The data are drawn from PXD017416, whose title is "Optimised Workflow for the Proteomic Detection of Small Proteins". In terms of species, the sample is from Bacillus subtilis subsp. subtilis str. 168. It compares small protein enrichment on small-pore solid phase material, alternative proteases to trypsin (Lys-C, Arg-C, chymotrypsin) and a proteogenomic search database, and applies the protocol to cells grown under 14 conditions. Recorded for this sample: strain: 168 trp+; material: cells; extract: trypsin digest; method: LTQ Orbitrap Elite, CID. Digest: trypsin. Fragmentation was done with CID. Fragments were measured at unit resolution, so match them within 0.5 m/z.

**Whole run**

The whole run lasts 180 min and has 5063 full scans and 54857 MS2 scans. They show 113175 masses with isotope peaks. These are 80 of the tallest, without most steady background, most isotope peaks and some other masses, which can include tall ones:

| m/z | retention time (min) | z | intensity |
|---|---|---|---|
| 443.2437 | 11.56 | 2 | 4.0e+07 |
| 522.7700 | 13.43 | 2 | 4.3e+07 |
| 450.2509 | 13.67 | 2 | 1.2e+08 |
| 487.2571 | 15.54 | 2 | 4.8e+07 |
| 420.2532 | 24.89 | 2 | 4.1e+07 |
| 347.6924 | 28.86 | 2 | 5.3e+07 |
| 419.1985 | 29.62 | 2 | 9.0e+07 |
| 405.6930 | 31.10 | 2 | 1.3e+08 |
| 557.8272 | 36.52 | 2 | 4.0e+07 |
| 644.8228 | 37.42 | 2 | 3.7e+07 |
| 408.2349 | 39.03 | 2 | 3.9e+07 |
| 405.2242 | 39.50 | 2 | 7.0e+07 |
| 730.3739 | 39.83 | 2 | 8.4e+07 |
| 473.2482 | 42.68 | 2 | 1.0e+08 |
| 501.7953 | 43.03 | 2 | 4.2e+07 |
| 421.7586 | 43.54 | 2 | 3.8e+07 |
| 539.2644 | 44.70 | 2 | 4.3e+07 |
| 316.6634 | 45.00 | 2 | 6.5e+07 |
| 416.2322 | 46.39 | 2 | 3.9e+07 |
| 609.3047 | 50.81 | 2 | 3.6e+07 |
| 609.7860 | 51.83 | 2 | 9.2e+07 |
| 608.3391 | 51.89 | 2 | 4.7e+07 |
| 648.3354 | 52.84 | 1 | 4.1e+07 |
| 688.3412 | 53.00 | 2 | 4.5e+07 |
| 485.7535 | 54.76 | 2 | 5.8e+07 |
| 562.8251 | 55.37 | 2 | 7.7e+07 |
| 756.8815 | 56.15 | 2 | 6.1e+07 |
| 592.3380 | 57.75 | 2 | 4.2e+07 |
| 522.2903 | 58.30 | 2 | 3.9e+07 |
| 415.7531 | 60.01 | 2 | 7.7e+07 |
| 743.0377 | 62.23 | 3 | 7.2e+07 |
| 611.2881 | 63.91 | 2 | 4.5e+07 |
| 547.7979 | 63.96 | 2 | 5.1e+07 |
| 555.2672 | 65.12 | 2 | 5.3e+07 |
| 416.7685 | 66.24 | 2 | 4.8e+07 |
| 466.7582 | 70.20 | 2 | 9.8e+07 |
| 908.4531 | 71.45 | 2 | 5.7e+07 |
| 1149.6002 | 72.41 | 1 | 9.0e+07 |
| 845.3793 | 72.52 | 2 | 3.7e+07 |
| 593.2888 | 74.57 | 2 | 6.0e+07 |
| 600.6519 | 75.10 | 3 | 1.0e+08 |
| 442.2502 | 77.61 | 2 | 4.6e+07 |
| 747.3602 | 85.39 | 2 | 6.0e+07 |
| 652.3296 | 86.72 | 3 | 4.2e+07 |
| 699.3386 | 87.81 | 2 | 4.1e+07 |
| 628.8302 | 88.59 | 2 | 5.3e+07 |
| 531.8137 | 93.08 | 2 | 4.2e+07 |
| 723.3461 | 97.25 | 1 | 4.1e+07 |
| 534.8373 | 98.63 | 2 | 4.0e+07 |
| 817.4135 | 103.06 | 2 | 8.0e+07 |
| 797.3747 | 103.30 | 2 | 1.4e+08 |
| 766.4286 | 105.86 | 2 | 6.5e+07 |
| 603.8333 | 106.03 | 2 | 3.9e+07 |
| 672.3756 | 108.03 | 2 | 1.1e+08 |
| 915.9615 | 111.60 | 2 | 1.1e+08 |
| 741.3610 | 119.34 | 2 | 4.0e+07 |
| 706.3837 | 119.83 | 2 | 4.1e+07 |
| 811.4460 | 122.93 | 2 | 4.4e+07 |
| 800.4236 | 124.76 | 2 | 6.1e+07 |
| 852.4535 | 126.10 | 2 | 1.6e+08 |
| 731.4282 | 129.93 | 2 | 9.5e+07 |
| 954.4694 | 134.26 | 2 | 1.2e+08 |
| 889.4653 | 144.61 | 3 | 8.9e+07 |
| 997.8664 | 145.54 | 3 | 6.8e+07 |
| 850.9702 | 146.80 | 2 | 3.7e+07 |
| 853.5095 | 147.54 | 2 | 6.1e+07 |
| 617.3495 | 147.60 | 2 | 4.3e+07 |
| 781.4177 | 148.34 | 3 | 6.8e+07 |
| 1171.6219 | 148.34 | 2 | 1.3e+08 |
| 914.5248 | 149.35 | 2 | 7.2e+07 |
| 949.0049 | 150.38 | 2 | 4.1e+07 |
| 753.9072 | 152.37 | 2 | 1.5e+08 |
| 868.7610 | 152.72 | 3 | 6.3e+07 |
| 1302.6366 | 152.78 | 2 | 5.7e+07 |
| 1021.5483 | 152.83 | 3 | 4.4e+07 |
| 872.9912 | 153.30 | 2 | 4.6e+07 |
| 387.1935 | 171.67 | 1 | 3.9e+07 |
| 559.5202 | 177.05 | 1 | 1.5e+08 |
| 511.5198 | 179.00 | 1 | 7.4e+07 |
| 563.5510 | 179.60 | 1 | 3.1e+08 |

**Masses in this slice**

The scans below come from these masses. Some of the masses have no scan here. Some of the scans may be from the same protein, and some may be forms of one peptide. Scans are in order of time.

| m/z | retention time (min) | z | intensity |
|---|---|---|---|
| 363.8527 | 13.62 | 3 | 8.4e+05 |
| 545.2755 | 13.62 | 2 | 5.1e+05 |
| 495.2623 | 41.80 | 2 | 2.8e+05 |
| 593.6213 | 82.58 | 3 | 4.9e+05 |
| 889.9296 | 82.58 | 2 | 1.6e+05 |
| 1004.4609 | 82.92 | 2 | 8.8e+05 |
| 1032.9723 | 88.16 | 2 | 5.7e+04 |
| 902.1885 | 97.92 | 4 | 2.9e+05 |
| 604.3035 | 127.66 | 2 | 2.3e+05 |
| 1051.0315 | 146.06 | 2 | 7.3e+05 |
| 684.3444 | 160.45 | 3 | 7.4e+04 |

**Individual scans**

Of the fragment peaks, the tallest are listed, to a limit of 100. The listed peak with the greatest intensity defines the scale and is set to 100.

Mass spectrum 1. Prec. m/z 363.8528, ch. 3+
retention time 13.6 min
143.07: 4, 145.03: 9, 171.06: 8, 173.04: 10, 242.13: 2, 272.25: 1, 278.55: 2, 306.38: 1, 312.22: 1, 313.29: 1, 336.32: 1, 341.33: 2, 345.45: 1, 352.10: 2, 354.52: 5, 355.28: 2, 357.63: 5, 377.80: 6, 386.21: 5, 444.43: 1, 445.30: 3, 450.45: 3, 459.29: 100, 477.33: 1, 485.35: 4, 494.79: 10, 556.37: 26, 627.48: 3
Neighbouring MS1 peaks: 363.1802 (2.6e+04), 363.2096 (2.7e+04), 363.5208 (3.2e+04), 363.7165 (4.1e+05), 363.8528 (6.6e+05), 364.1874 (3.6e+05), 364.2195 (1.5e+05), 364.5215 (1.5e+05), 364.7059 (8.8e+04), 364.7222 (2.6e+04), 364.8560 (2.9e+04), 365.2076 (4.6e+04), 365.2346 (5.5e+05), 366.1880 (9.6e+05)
Interpretation: TAYSNLQHR (confidence 99%)
Source protein: Cysteine--tRNA ligase (cysS, Q06752)
Ions assigned:
145.03 a(2)+
173.04 b(2)+
377.80 y(6)++
459.29 y(7)++
494.79 y(8)++

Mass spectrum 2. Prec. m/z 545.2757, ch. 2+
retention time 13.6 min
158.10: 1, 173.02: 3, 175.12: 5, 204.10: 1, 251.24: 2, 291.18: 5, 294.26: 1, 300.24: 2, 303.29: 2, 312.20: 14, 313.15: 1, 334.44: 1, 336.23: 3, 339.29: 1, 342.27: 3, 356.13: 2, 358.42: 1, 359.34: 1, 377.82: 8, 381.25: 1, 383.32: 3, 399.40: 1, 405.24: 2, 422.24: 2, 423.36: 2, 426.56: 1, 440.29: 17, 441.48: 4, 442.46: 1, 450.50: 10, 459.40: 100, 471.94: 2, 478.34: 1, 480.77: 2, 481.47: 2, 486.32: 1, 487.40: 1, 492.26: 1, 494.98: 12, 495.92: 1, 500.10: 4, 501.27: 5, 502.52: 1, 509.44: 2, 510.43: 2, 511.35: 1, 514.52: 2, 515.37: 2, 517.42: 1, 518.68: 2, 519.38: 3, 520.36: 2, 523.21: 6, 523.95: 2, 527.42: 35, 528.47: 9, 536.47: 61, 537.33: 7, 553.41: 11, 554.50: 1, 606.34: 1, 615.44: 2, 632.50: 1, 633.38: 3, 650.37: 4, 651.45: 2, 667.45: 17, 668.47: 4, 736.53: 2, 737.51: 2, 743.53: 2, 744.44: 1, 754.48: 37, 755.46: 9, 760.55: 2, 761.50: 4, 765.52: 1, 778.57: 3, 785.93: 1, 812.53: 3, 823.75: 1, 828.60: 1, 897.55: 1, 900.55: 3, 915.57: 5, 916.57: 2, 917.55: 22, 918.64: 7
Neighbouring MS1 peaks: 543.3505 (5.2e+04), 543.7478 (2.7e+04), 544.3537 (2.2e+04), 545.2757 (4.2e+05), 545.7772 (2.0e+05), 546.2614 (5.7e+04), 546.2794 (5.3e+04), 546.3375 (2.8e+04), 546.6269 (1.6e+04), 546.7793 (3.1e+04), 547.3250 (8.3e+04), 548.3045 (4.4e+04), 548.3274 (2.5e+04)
The same neutral mass as scan 1, in a different charge state and at about the same time. Recurring here: scan 1's b(2)+, y(6)++, y(7)++ and y(8)++.
Interpretation: TAYSNLQHR (confidence 99%)
Source protein: Cysteine--tRNA ligase (cysS, Q06752)
Ions assigned:
173.02 b(2)+
175.12 y(1)+
312.20 y(2)+
336.23 b(3)+
377.82 y(6)++
405.24 b(4)-H2O+
440.29 y(3)+
441.48 y(3)+ M+1
450.50 y(7)-H2O++
459.40 y(7)++
494.98 y(8)++
519.38 b(5)-H2O+
536.47 precursor-H2O++
553.41 y(4)+
554.50 y(4)+ M+1
633.38 b(6)-NH3+
667.45 y(5)+
668.47 y(5)+ M+1
754.48 y(6)+
755.46 y(6)+ M+1
761.50 b(7)-NH3+
778.57 b(7)+
900.55 y(7)-NH3+
915.57 b(8)+
916.57 b(8)+ M+1
917.55 y(7)+
918.64 y(7)+ M+1

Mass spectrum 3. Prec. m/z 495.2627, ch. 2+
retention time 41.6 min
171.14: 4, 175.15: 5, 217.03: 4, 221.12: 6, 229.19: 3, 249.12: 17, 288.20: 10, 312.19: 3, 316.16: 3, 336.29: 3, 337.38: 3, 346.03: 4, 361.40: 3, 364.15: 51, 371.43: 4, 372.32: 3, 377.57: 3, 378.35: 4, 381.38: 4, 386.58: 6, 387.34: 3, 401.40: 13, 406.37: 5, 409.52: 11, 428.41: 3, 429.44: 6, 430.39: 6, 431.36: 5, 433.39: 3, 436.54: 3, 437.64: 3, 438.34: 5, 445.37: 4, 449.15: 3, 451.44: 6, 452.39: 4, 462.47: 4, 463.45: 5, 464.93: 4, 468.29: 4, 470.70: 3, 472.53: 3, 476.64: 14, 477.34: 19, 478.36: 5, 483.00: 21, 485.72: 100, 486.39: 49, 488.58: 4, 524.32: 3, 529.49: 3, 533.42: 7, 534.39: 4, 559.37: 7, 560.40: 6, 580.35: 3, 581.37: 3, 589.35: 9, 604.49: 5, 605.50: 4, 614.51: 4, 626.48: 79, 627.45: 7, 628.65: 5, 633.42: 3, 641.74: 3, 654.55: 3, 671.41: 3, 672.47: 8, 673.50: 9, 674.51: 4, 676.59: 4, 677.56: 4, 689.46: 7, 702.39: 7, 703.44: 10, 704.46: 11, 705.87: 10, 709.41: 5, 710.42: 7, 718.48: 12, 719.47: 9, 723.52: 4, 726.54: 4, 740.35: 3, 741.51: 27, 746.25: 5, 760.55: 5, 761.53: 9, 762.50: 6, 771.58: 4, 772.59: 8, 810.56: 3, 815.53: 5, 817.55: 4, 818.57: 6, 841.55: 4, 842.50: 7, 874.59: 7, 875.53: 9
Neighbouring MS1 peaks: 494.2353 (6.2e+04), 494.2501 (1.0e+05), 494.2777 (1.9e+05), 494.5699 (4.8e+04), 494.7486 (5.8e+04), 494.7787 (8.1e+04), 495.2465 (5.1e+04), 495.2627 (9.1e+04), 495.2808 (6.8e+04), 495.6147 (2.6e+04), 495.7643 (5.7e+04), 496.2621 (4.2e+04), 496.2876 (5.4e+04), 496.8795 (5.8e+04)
Interpretation: [Gln->pyro-Glu]-QHDPQLLR (confidence 99%)
Source protein: Cysteine--tRNA ligase (cysS, Q06752)
Ions assigned:
175.15 y(1)+
249.12 b(2)+
288.20 y(2)+
336.29 a(3)+
364.15 b(3)+
401.40 y(3)+
486.39 precursor-H2O++
529.49 y(4)+
589.35 b(5)+
626.48 y(5)+
627.45 y(5)+ M+1
702.39 b(6)+
723.52 y(6)-H2O+
741.51 y(6)+
815.53 b(7)+

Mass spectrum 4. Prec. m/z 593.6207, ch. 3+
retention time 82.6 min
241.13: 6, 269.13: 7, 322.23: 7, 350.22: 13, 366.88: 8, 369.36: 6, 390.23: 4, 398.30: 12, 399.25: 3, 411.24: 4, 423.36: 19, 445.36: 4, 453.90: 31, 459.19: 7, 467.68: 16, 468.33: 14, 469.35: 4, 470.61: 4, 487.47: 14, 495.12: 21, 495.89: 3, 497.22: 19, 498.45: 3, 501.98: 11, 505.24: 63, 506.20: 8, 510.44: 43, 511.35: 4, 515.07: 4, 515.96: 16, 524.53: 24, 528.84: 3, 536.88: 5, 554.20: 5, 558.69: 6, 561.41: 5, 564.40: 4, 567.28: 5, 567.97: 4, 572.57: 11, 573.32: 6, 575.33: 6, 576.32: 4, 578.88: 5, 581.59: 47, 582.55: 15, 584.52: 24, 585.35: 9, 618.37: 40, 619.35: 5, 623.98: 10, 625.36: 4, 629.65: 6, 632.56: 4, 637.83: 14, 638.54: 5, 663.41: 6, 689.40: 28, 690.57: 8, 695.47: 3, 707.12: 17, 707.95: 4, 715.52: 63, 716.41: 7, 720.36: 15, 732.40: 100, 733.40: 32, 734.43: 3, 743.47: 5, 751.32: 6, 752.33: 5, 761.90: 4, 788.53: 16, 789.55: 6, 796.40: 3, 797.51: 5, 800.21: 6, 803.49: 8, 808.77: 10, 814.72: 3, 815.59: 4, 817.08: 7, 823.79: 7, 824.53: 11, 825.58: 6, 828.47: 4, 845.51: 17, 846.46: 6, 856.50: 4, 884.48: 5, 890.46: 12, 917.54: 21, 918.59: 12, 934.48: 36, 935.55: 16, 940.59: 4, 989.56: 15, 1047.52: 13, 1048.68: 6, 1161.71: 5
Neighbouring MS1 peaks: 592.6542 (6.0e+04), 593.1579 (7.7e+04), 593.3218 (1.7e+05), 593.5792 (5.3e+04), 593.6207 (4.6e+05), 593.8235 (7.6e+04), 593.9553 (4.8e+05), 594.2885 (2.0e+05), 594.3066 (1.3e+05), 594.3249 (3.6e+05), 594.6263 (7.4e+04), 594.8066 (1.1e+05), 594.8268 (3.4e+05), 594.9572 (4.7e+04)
Interpretation: YWLHNGYINIDNEK (confidence 99%)
Source protein: Cysteine--tRNA ligase (cysS, Q06752)
Ions assigned:
322.23 a(2)+
350.22 b(2)+
366.88 y(6)++
390.23 y(3)+
423.36 y(7)++
467.68 b(7)++
505.24 y(4)+
506.20 y(4)+ M+1
524.53 b(8)++ or y(9)-H2O++
572.57 b(9)-H2O++
581.59 b(9)++
618.37 y(5)+
619.35 y(5)+ M+1
637.83 b(10)++
695.47 b(11)++
715.52 y(12)++
732.40 y(6)+
733.40 y(6)+ M+1
808.77 y(13)++
845.51 y(7)+
846.46 y(7)+ M+1
934.48 b(7)+
935.55 b(7)+ M+1
1047.52 b(8)+
1048.68 b(8)+ M+1

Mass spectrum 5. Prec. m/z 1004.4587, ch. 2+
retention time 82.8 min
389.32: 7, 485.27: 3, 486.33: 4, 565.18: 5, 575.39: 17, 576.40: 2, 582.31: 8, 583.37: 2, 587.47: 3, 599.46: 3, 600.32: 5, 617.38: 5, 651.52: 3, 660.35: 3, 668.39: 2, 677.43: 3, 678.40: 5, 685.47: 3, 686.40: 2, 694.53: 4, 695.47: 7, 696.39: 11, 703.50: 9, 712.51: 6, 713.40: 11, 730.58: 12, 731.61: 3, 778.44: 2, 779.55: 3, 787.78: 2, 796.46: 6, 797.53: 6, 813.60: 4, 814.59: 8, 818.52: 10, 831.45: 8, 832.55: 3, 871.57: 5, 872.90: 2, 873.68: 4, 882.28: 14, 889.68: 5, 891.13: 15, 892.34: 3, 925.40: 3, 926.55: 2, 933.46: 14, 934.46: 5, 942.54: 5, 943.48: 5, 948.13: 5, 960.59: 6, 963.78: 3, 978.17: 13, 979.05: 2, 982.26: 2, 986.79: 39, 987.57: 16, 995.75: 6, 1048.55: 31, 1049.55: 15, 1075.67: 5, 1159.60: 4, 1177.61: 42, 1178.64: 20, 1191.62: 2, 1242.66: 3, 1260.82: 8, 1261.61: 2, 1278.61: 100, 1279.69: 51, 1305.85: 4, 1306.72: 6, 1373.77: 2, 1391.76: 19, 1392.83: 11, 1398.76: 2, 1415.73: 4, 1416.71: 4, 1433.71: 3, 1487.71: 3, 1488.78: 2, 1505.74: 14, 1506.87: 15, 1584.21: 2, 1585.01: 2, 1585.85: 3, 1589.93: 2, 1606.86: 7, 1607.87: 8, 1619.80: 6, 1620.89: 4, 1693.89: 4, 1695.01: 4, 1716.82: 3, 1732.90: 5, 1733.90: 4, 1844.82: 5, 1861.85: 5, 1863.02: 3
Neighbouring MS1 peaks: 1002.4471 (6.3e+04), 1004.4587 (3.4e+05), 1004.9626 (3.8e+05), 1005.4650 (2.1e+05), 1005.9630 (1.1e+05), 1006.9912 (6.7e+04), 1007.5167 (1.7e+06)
Interpretation: LNSSTNLTEDDDQWLEK (confidence 99%)
Source protein: Cysteine--tRNA ligase (cysS, Q06752)
Ions assigned:
389.32 y(3)+
485.27 b(5)-H2O+
486.33 b(5)-NH3+
575.39 y(4)+
576.40 y(4)+ M+1
599.46 b(6)-H2O+
600.32 b(6)-NH3+
617.38 b(6)+
685.47 y(5)-H2O+
696.39 y(11)++
703.50 y(5)+
712.51 b(7)-H2O+
713.40 b(7)-NH3+
730.58 b(7)+
731.61 b(7)+ M+1
814.59 b(8)-NH3+
818.52 y(6)+
831.45 b(8)+
832.55 b(8)+ M+1
891.13 y(15)++
933.46 y(7)+
934.46 y(7)+ M+1
942.54 b(9)-H2O+
948.13 y(16)++
960.59 b(9)+
1048.55 y(8)+
1049.55 y(8)+ M+1
1075.67 b(10)+
1159.60 y(9)-H2O+
1177.61 y(9)+
1178.64 y(9)+ M+1
1278.61 y(10)+
1279.69 y(10)+ M+1
1373.77 y(11)-H2O+
1391.76 y(11)+
1392.83 y(11)+ M+1
1415.73 b(13)-H2O+
1433.71 b(13)+
1487.71 y(12)-H2O+
1505.74 y(12)+
1506.87 y(12)+ M+1
1606.86 y(13)+
1607.87 y(13)+ M+1
1619.80 b(14)+
1620.89 b(14)+ M+1
1693.89 y(14)+
1695.01 y(14)+ M+1
1732.90 b(15)+
1733.90 b(15)+ M+1
1844.82 b(16)-NH3+
1861.85 b(16)+
1863.02 b(16)+ M+1

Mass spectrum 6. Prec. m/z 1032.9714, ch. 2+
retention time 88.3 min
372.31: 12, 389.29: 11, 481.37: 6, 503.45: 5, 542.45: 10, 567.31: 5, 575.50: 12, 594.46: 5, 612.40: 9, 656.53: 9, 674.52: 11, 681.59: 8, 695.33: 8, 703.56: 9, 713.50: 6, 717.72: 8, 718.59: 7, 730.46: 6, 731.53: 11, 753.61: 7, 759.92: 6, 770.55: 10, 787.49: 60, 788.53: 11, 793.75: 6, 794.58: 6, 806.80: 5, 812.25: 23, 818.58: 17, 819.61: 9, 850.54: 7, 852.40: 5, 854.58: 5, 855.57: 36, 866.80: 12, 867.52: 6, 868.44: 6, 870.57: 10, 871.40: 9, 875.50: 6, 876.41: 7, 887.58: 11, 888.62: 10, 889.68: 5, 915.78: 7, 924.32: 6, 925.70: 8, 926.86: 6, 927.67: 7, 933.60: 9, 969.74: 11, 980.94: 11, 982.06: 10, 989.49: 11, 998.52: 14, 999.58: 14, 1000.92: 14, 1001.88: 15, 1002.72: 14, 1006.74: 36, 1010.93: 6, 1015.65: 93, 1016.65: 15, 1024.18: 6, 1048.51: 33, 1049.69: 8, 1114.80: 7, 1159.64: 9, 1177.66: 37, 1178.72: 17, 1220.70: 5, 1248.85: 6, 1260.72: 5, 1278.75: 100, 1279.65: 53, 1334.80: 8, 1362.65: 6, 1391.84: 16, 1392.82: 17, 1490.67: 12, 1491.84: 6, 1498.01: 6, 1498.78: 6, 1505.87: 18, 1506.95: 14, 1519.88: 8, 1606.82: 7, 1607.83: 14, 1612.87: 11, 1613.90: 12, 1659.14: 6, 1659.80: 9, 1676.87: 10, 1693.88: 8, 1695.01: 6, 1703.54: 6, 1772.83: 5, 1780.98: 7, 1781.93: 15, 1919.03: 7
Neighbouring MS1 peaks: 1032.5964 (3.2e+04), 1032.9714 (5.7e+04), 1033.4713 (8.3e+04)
Against scan 5, the neutral mass is about 57.03 Da heavier. The peaks in common include that scan's y(7)+, y(8)+, y(9)+, y(10)+, y(11)+, y(12)+, y(13)+ and y(14)+. Shifted by that mass: that scan's b(6)+ to 674.52, b(7)+ to 787.49, b(8)+ to 888.62, b(13)+ to 1490.67, b(14)+ to 1676.87.
Interpretation: [Carbamidomethyl]-LNSSTNLTEDDDQWLEK (confidence 65%); alternatively anything else (confidence 35%)
Source protein: Cysteine--tRNA ligase (cysS, Q06752), if the peptide is right
Ions assigned:
372.31 b(3)+
389.29 y(3)+
542.45 b(5)-H2O+
575.50 y(4)+
656.53 b(6)-H2O+
674.52 b(6)+
703.56 y(5)+
753.61 y(12)++
770.55 b(7)-NH3+
787.49 b(7)+
788.53 b(7)+ M+1
818.58 y(6)+
819.61 y(6)+ M+1
870.57 b(8)-H2O+
888.62 b(8)+
889.68 b(8)+ M+1
933.60 y(7)+
999.58 b(9)-H2O+
1024.18 precursor-H2O++
1048.51 y(8)+
1049.69 y(8)+ M+1
1159.64 y(9)-H2O+
1177.66 y(9)+
1178.72 y(9)+ M+1
1260.72 y(10)-H2O+
1278.75 y(10)+
1279.65 y(10)+ M+1
1334.80 a(12)+
1362.65 b(12)+
1391.84 y(11)+
1490.67 b(13)+
1491.84 b(13)+ M+1
1505.87 y(12)+
1506.95 y(12)+ M+1
1606.82 y(13)+
1659.80 b(14)-NH3+
1676.87 b(14)+
1693.88 y(14)+
1695.01 y(14)+ M+1
1772.83 b(15)-NH3+
1780.98 y(15)+
1919.03 b(16)+

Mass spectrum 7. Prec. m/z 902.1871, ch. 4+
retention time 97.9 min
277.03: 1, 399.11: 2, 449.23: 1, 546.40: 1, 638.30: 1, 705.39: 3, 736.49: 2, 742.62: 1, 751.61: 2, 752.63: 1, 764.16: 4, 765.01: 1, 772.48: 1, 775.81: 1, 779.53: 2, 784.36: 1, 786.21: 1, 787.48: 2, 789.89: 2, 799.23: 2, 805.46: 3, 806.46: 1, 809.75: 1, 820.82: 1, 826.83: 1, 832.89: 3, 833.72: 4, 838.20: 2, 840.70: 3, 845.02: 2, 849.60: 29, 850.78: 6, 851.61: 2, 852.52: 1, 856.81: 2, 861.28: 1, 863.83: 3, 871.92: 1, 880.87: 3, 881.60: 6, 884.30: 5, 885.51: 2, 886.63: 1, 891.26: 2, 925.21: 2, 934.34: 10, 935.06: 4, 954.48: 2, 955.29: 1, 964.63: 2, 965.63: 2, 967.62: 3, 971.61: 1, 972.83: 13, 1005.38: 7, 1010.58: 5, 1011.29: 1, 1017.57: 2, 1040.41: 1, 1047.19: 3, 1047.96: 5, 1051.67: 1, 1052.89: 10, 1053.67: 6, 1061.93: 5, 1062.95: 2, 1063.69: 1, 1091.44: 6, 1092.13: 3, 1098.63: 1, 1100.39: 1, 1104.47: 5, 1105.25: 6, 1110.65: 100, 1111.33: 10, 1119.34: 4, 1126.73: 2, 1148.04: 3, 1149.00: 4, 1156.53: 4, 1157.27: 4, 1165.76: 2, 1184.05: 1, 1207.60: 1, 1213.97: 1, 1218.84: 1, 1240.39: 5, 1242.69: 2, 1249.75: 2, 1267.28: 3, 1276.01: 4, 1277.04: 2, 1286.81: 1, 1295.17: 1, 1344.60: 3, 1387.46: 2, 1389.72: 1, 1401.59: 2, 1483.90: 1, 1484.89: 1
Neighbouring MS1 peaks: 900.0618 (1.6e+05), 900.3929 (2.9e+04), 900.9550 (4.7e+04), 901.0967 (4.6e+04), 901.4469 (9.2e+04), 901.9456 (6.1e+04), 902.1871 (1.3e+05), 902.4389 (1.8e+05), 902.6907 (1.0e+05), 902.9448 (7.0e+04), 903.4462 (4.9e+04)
Interpretation: YLGDQIDIHAGGQDLTFPHHEN[Deamidated]EIAQSEALTGK (confidence 65%); alternatively YLGDQIDIHAGGQ[Deamidated]DLTFPHHENEIAQSEALTGK (confidence 15%); alternatively YLGDQIDIHAGGQDLTFPHHENEIAQSEALTGK at M+1 (confidence 5%); alternatively anything else (confidence 15%)
Source protein: Cysteine--tRNA ligase (cysS, Q06752)
Ions assigned, assuming the first:
705.39 y(7)+
787.48 b(7)-H2O+
805.46 b(7)+
806.46 b(7)+ M+1
832.89 y(15)++
849.60 b(16)++
881.60 y(16)++
934.34 y(26)+++
972.83 y(27)+++
1005.38 y(18)++
1017.57 y(10)+
1052.89 y(19)-H2O++
1061.93 y(19)++
1110.65 y(31)+++ or y(20)-H2O++
1276.01 y(24)++
1344.60 y(25)++

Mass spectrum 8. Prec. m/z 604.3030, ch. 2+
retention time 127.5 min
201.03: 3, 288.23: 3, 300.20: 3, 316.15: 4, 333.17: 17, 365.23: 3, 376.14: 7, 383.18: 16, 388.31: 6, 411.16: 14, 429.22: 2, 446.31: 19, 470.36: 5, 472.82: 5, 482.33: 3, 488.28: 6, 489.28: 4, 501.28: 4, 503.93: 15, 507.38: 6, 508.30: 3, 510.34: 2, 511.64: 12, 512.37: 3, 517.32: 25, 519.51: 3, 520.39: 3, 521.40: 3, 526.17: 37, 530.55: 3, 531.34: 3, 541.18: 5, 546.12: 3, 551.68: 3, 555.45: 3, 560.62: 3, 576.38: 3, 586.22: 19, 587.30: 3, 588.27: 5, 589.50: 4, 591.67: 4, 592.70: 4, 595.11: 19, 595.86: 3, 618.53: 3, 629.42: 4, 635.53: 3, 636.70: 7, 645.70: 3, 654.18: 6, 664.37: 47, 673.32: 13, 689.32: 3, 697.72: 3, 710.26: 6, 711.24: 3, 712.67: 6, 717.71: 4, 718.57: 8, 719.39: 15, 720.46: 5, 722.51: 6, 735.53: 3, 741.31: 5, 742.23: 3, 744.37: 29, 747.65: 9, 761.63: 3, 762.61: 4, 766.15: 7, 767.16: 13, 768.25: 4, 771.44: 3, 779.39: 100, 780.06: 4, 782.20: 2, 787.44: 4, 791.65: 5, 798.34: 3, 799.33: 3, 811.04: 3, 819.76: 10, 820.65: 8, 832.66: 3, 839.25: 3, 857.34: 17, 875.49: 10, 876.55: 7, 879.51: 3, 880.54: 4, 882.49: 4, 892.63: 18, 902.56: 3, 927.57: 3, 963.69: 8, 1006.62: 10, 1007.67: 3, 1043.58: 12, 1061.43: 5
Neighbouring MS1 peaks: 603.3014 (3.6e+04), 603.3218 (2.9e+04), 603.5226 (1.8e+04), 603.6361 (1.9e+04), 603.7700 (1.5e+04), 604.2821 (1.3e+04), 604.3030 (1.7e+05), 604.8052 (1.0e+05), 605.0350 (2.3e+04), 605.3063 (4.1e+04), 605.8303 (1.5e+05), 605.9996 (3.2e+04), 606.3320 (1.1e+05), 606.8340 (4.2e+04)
Interpretation: EDALDFALWK (confidence 99%)
Source protein: Cysteine--tRNA ligase (cysS, Q06752)
Ions assigned:
333.17 y(2)+
411.16 b(4)-H2O+
446.31 y(3)+
517.32 y(4)+
526.17 b(5)-H2O+
595.11 precursor-H2O++
664.37 y(5)+
673.32 b(6)-H2O+
744.37 b(7)-H2O+
779.39 y(6)+
857.34 b(8)-H2O+
875.49 b(8)+ or y(7)-NH3+
892.63 y(7)+
1043.58 b(9)-H2O+

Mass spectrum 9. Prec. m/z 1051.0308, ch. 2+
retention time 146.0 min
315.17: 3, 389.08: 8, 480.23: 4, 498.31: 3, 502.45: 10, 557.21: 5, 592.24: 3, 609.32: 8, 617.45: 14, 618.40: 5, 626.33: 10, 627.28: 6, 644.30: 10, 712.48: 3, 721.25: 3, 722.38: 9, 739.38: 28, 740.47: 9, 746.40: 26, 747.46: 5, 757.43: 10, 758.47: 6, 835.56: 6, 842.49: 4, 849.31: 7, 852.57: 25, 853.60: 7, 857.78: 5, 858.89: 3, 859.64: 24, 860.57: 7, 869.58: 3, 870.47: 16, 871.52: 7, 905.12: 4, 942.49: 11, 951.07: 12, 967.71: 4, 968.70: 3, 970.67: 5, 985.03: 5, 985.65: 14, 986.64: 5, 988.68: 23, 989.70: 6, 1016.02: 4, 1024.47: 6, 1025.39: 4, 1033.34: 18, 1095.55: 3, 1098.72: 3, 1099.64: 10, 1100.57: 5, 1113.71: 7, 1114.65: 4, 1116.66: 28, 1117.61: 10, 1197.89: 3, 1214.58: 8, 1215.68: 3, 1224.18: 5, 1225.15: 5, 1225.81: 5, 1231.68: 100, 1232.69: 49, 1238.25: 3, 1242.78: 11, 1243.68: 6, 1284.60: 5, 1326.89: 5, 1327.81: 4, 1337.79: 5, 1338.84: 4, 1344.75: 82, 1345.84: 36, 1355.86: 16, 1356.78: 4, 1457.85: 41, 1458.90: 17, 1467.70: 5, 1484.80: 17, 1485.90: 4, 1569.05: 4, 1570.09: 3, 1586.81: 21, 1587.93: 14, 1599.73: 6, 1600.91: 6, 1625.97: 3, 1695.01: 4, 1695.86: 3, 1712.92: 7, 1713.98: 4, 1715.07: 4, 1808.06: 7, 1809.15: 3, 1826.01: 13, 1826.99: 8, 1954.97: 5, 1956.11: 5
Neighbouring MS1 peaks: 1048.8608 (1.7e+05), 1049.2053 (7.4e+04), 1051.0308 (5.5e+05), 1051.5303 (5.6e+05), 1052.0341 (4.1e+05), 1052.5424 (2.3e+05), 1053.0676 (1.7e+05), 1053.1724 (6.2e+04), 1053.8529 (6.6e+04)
Interpretation: SLGEQELLDQEIEDLIEK (confidence 99%)
Source protein: Cysteine--tRNA ligase (cysS, Q06752)
Ions assigned:
498.31 b(5)-NH3+
502.45 y(4)+
617.45 y(5)+
618.40 y(5)+ M+1
626.33 b(6)-H2O+
644.30 b(6)+
739.38 b(7)-H2O+
746.40 y(6)+
747.46 y(6)+ M+1
757.43 b(7)+
758.47 b(7)+ M+1
852.57 b(8)-H2O+
859.64 y(7)+
860.57 y(7)+ M+1
870.47 b(8)+
871.52 b(8)+ M+1
951.07 y(16)++
970.67 y(8)-H2O+
985.65 b(9)+
986.64 b(9)+ M+1
988.68 y(8)+
989.70 y(8)+ M+1
1095.55 b(10)-H2O+
1098.72 y(9)-H2O+
1099.64 y(9)-NH3+
1100.57 y(9)-NH3+ M+1
1113.71 b(10)+
1114.65 b(10)+ M+1
1116.66 y(9)+
1117.61 y(9)+ M+1
1214.58 y(10)-NH3+ or a(11)+
1231.68 y(10)+
1232.69 y(10)+ M+1
1242.78 b(11)+
1243.68 b(11)+ M+1
1326.89 y(11)-H2O+
1337.79 b(12)-H2O+
1344.75 y(11)+
1345.84 y(11)+ M+1
1355.86 b(12)+
1356.78 b(12)+ M+1
1457.85 y(12)+
1458.90 y(12)+ M+1
1467.70 b(13)-NH3+
1484.80 b(13)+
1485.90 b(13)+ M+1
1586.81 y(13)+
1587.93 y(13)+ M+1
1599.73 b(14)+
1600.91 b(14)+ M+1
1695.01 b(15)-H2O+
1712.92 b(15)+
1713.98 b(15)+ M+1
1808.06 b(16)-H2O+
1809.15 b(16)-H2O+ M+1
1826.01 b(16)+
1826.99 b(16)+ M+1
1954.97 b(17)+
1956.11 b(17)+ M+1

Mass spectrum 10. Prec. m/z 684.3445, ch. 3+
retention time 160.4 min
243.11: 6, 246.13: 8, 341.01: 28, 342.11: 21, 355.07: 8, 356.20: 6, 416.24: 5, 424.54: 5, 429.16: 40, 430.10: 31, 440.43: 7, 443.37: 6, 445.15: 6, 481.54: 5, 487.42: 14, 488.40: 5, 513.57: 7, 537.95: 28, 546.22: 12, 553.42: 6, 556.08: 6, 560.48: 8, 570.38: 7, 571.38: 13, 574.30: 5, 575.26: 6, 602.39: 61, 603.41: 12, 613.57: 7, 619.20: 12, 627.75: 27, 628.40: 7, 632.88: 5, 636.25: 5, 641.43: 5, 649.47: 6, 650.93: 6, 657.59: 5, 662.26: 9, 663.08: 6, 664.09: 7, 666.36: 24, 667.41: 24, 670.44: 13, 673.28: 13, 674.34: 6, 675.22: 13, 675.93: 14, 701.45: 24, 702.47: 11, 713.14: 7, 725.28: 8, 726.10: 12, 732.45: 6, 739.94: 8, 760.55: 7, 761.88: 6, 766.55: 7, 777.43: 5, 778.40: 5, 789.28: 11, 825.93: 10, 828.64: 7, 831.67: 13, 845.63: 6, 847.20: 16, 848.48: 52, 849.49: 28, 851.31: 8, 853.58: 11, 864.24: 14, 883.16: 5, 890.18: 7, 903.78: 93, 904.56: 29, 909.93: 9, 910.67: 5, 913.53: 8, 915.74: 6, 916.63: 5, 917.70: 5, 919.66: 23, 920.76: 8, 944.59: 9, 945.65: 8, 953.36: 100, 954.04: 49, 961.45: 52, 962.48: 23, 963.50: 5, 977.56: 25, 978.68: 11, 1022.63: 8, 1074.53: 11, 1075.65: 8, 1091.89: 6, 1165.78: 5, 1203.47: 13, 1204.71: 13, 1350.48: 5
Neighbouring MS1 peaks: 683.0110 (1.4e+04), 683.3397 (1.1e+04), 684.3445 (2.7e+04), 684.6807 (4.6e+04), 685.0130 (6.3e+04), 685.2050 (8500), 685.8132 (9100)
Interpretation: no confident match

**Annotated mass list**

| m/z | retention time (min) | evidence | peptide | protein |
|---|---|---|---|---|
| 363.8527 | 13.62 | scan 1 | TAYSNLQHR | cysS |
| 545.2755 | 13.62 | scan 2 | TAYSNLQHR | cysS |
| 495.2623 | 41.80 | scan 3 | [Gln->pyro-Glu]-QHDPQLLR | cysS |
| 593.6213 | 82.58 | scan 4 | YWLHNGYINIDNEK | cysS |
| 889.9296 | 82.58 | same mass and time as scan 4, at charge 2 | YWLHNGYINIDNEK | cysS |
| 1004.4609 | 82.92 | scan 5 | LNSSTNLTEDDDQWLEK | cysS |
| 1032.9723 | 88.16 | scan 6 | [Carbamidomethyl]-LNSSTNLTEDDDQWLEK (uncertain) | cysS, if the peptide is right |
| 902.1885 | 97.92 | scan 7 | YLGDQIDIHAGGQDLTFPHHEN[Deamidated]EIAQSEALTGK (modification uncertain) | cysS |
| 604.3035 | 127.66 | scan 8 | EDALDFALWK | cysS |
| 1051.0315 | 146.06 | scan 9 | SLGEQELLDQEIEDLIEK | cysS |
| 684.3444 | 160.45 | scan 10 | unlabelled | - |

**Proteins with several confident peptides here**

- Scans 1, 2, 3, 4, 5, 7, 8 and 9: 7 peptides of Cysteine--tRNA ligase (cysS, Q06752). These scans cover residues 176-185, 216-248, 253-266, 283-290, 321-346 and 409-426 of its 466 residues. Scan 6 may belong here too.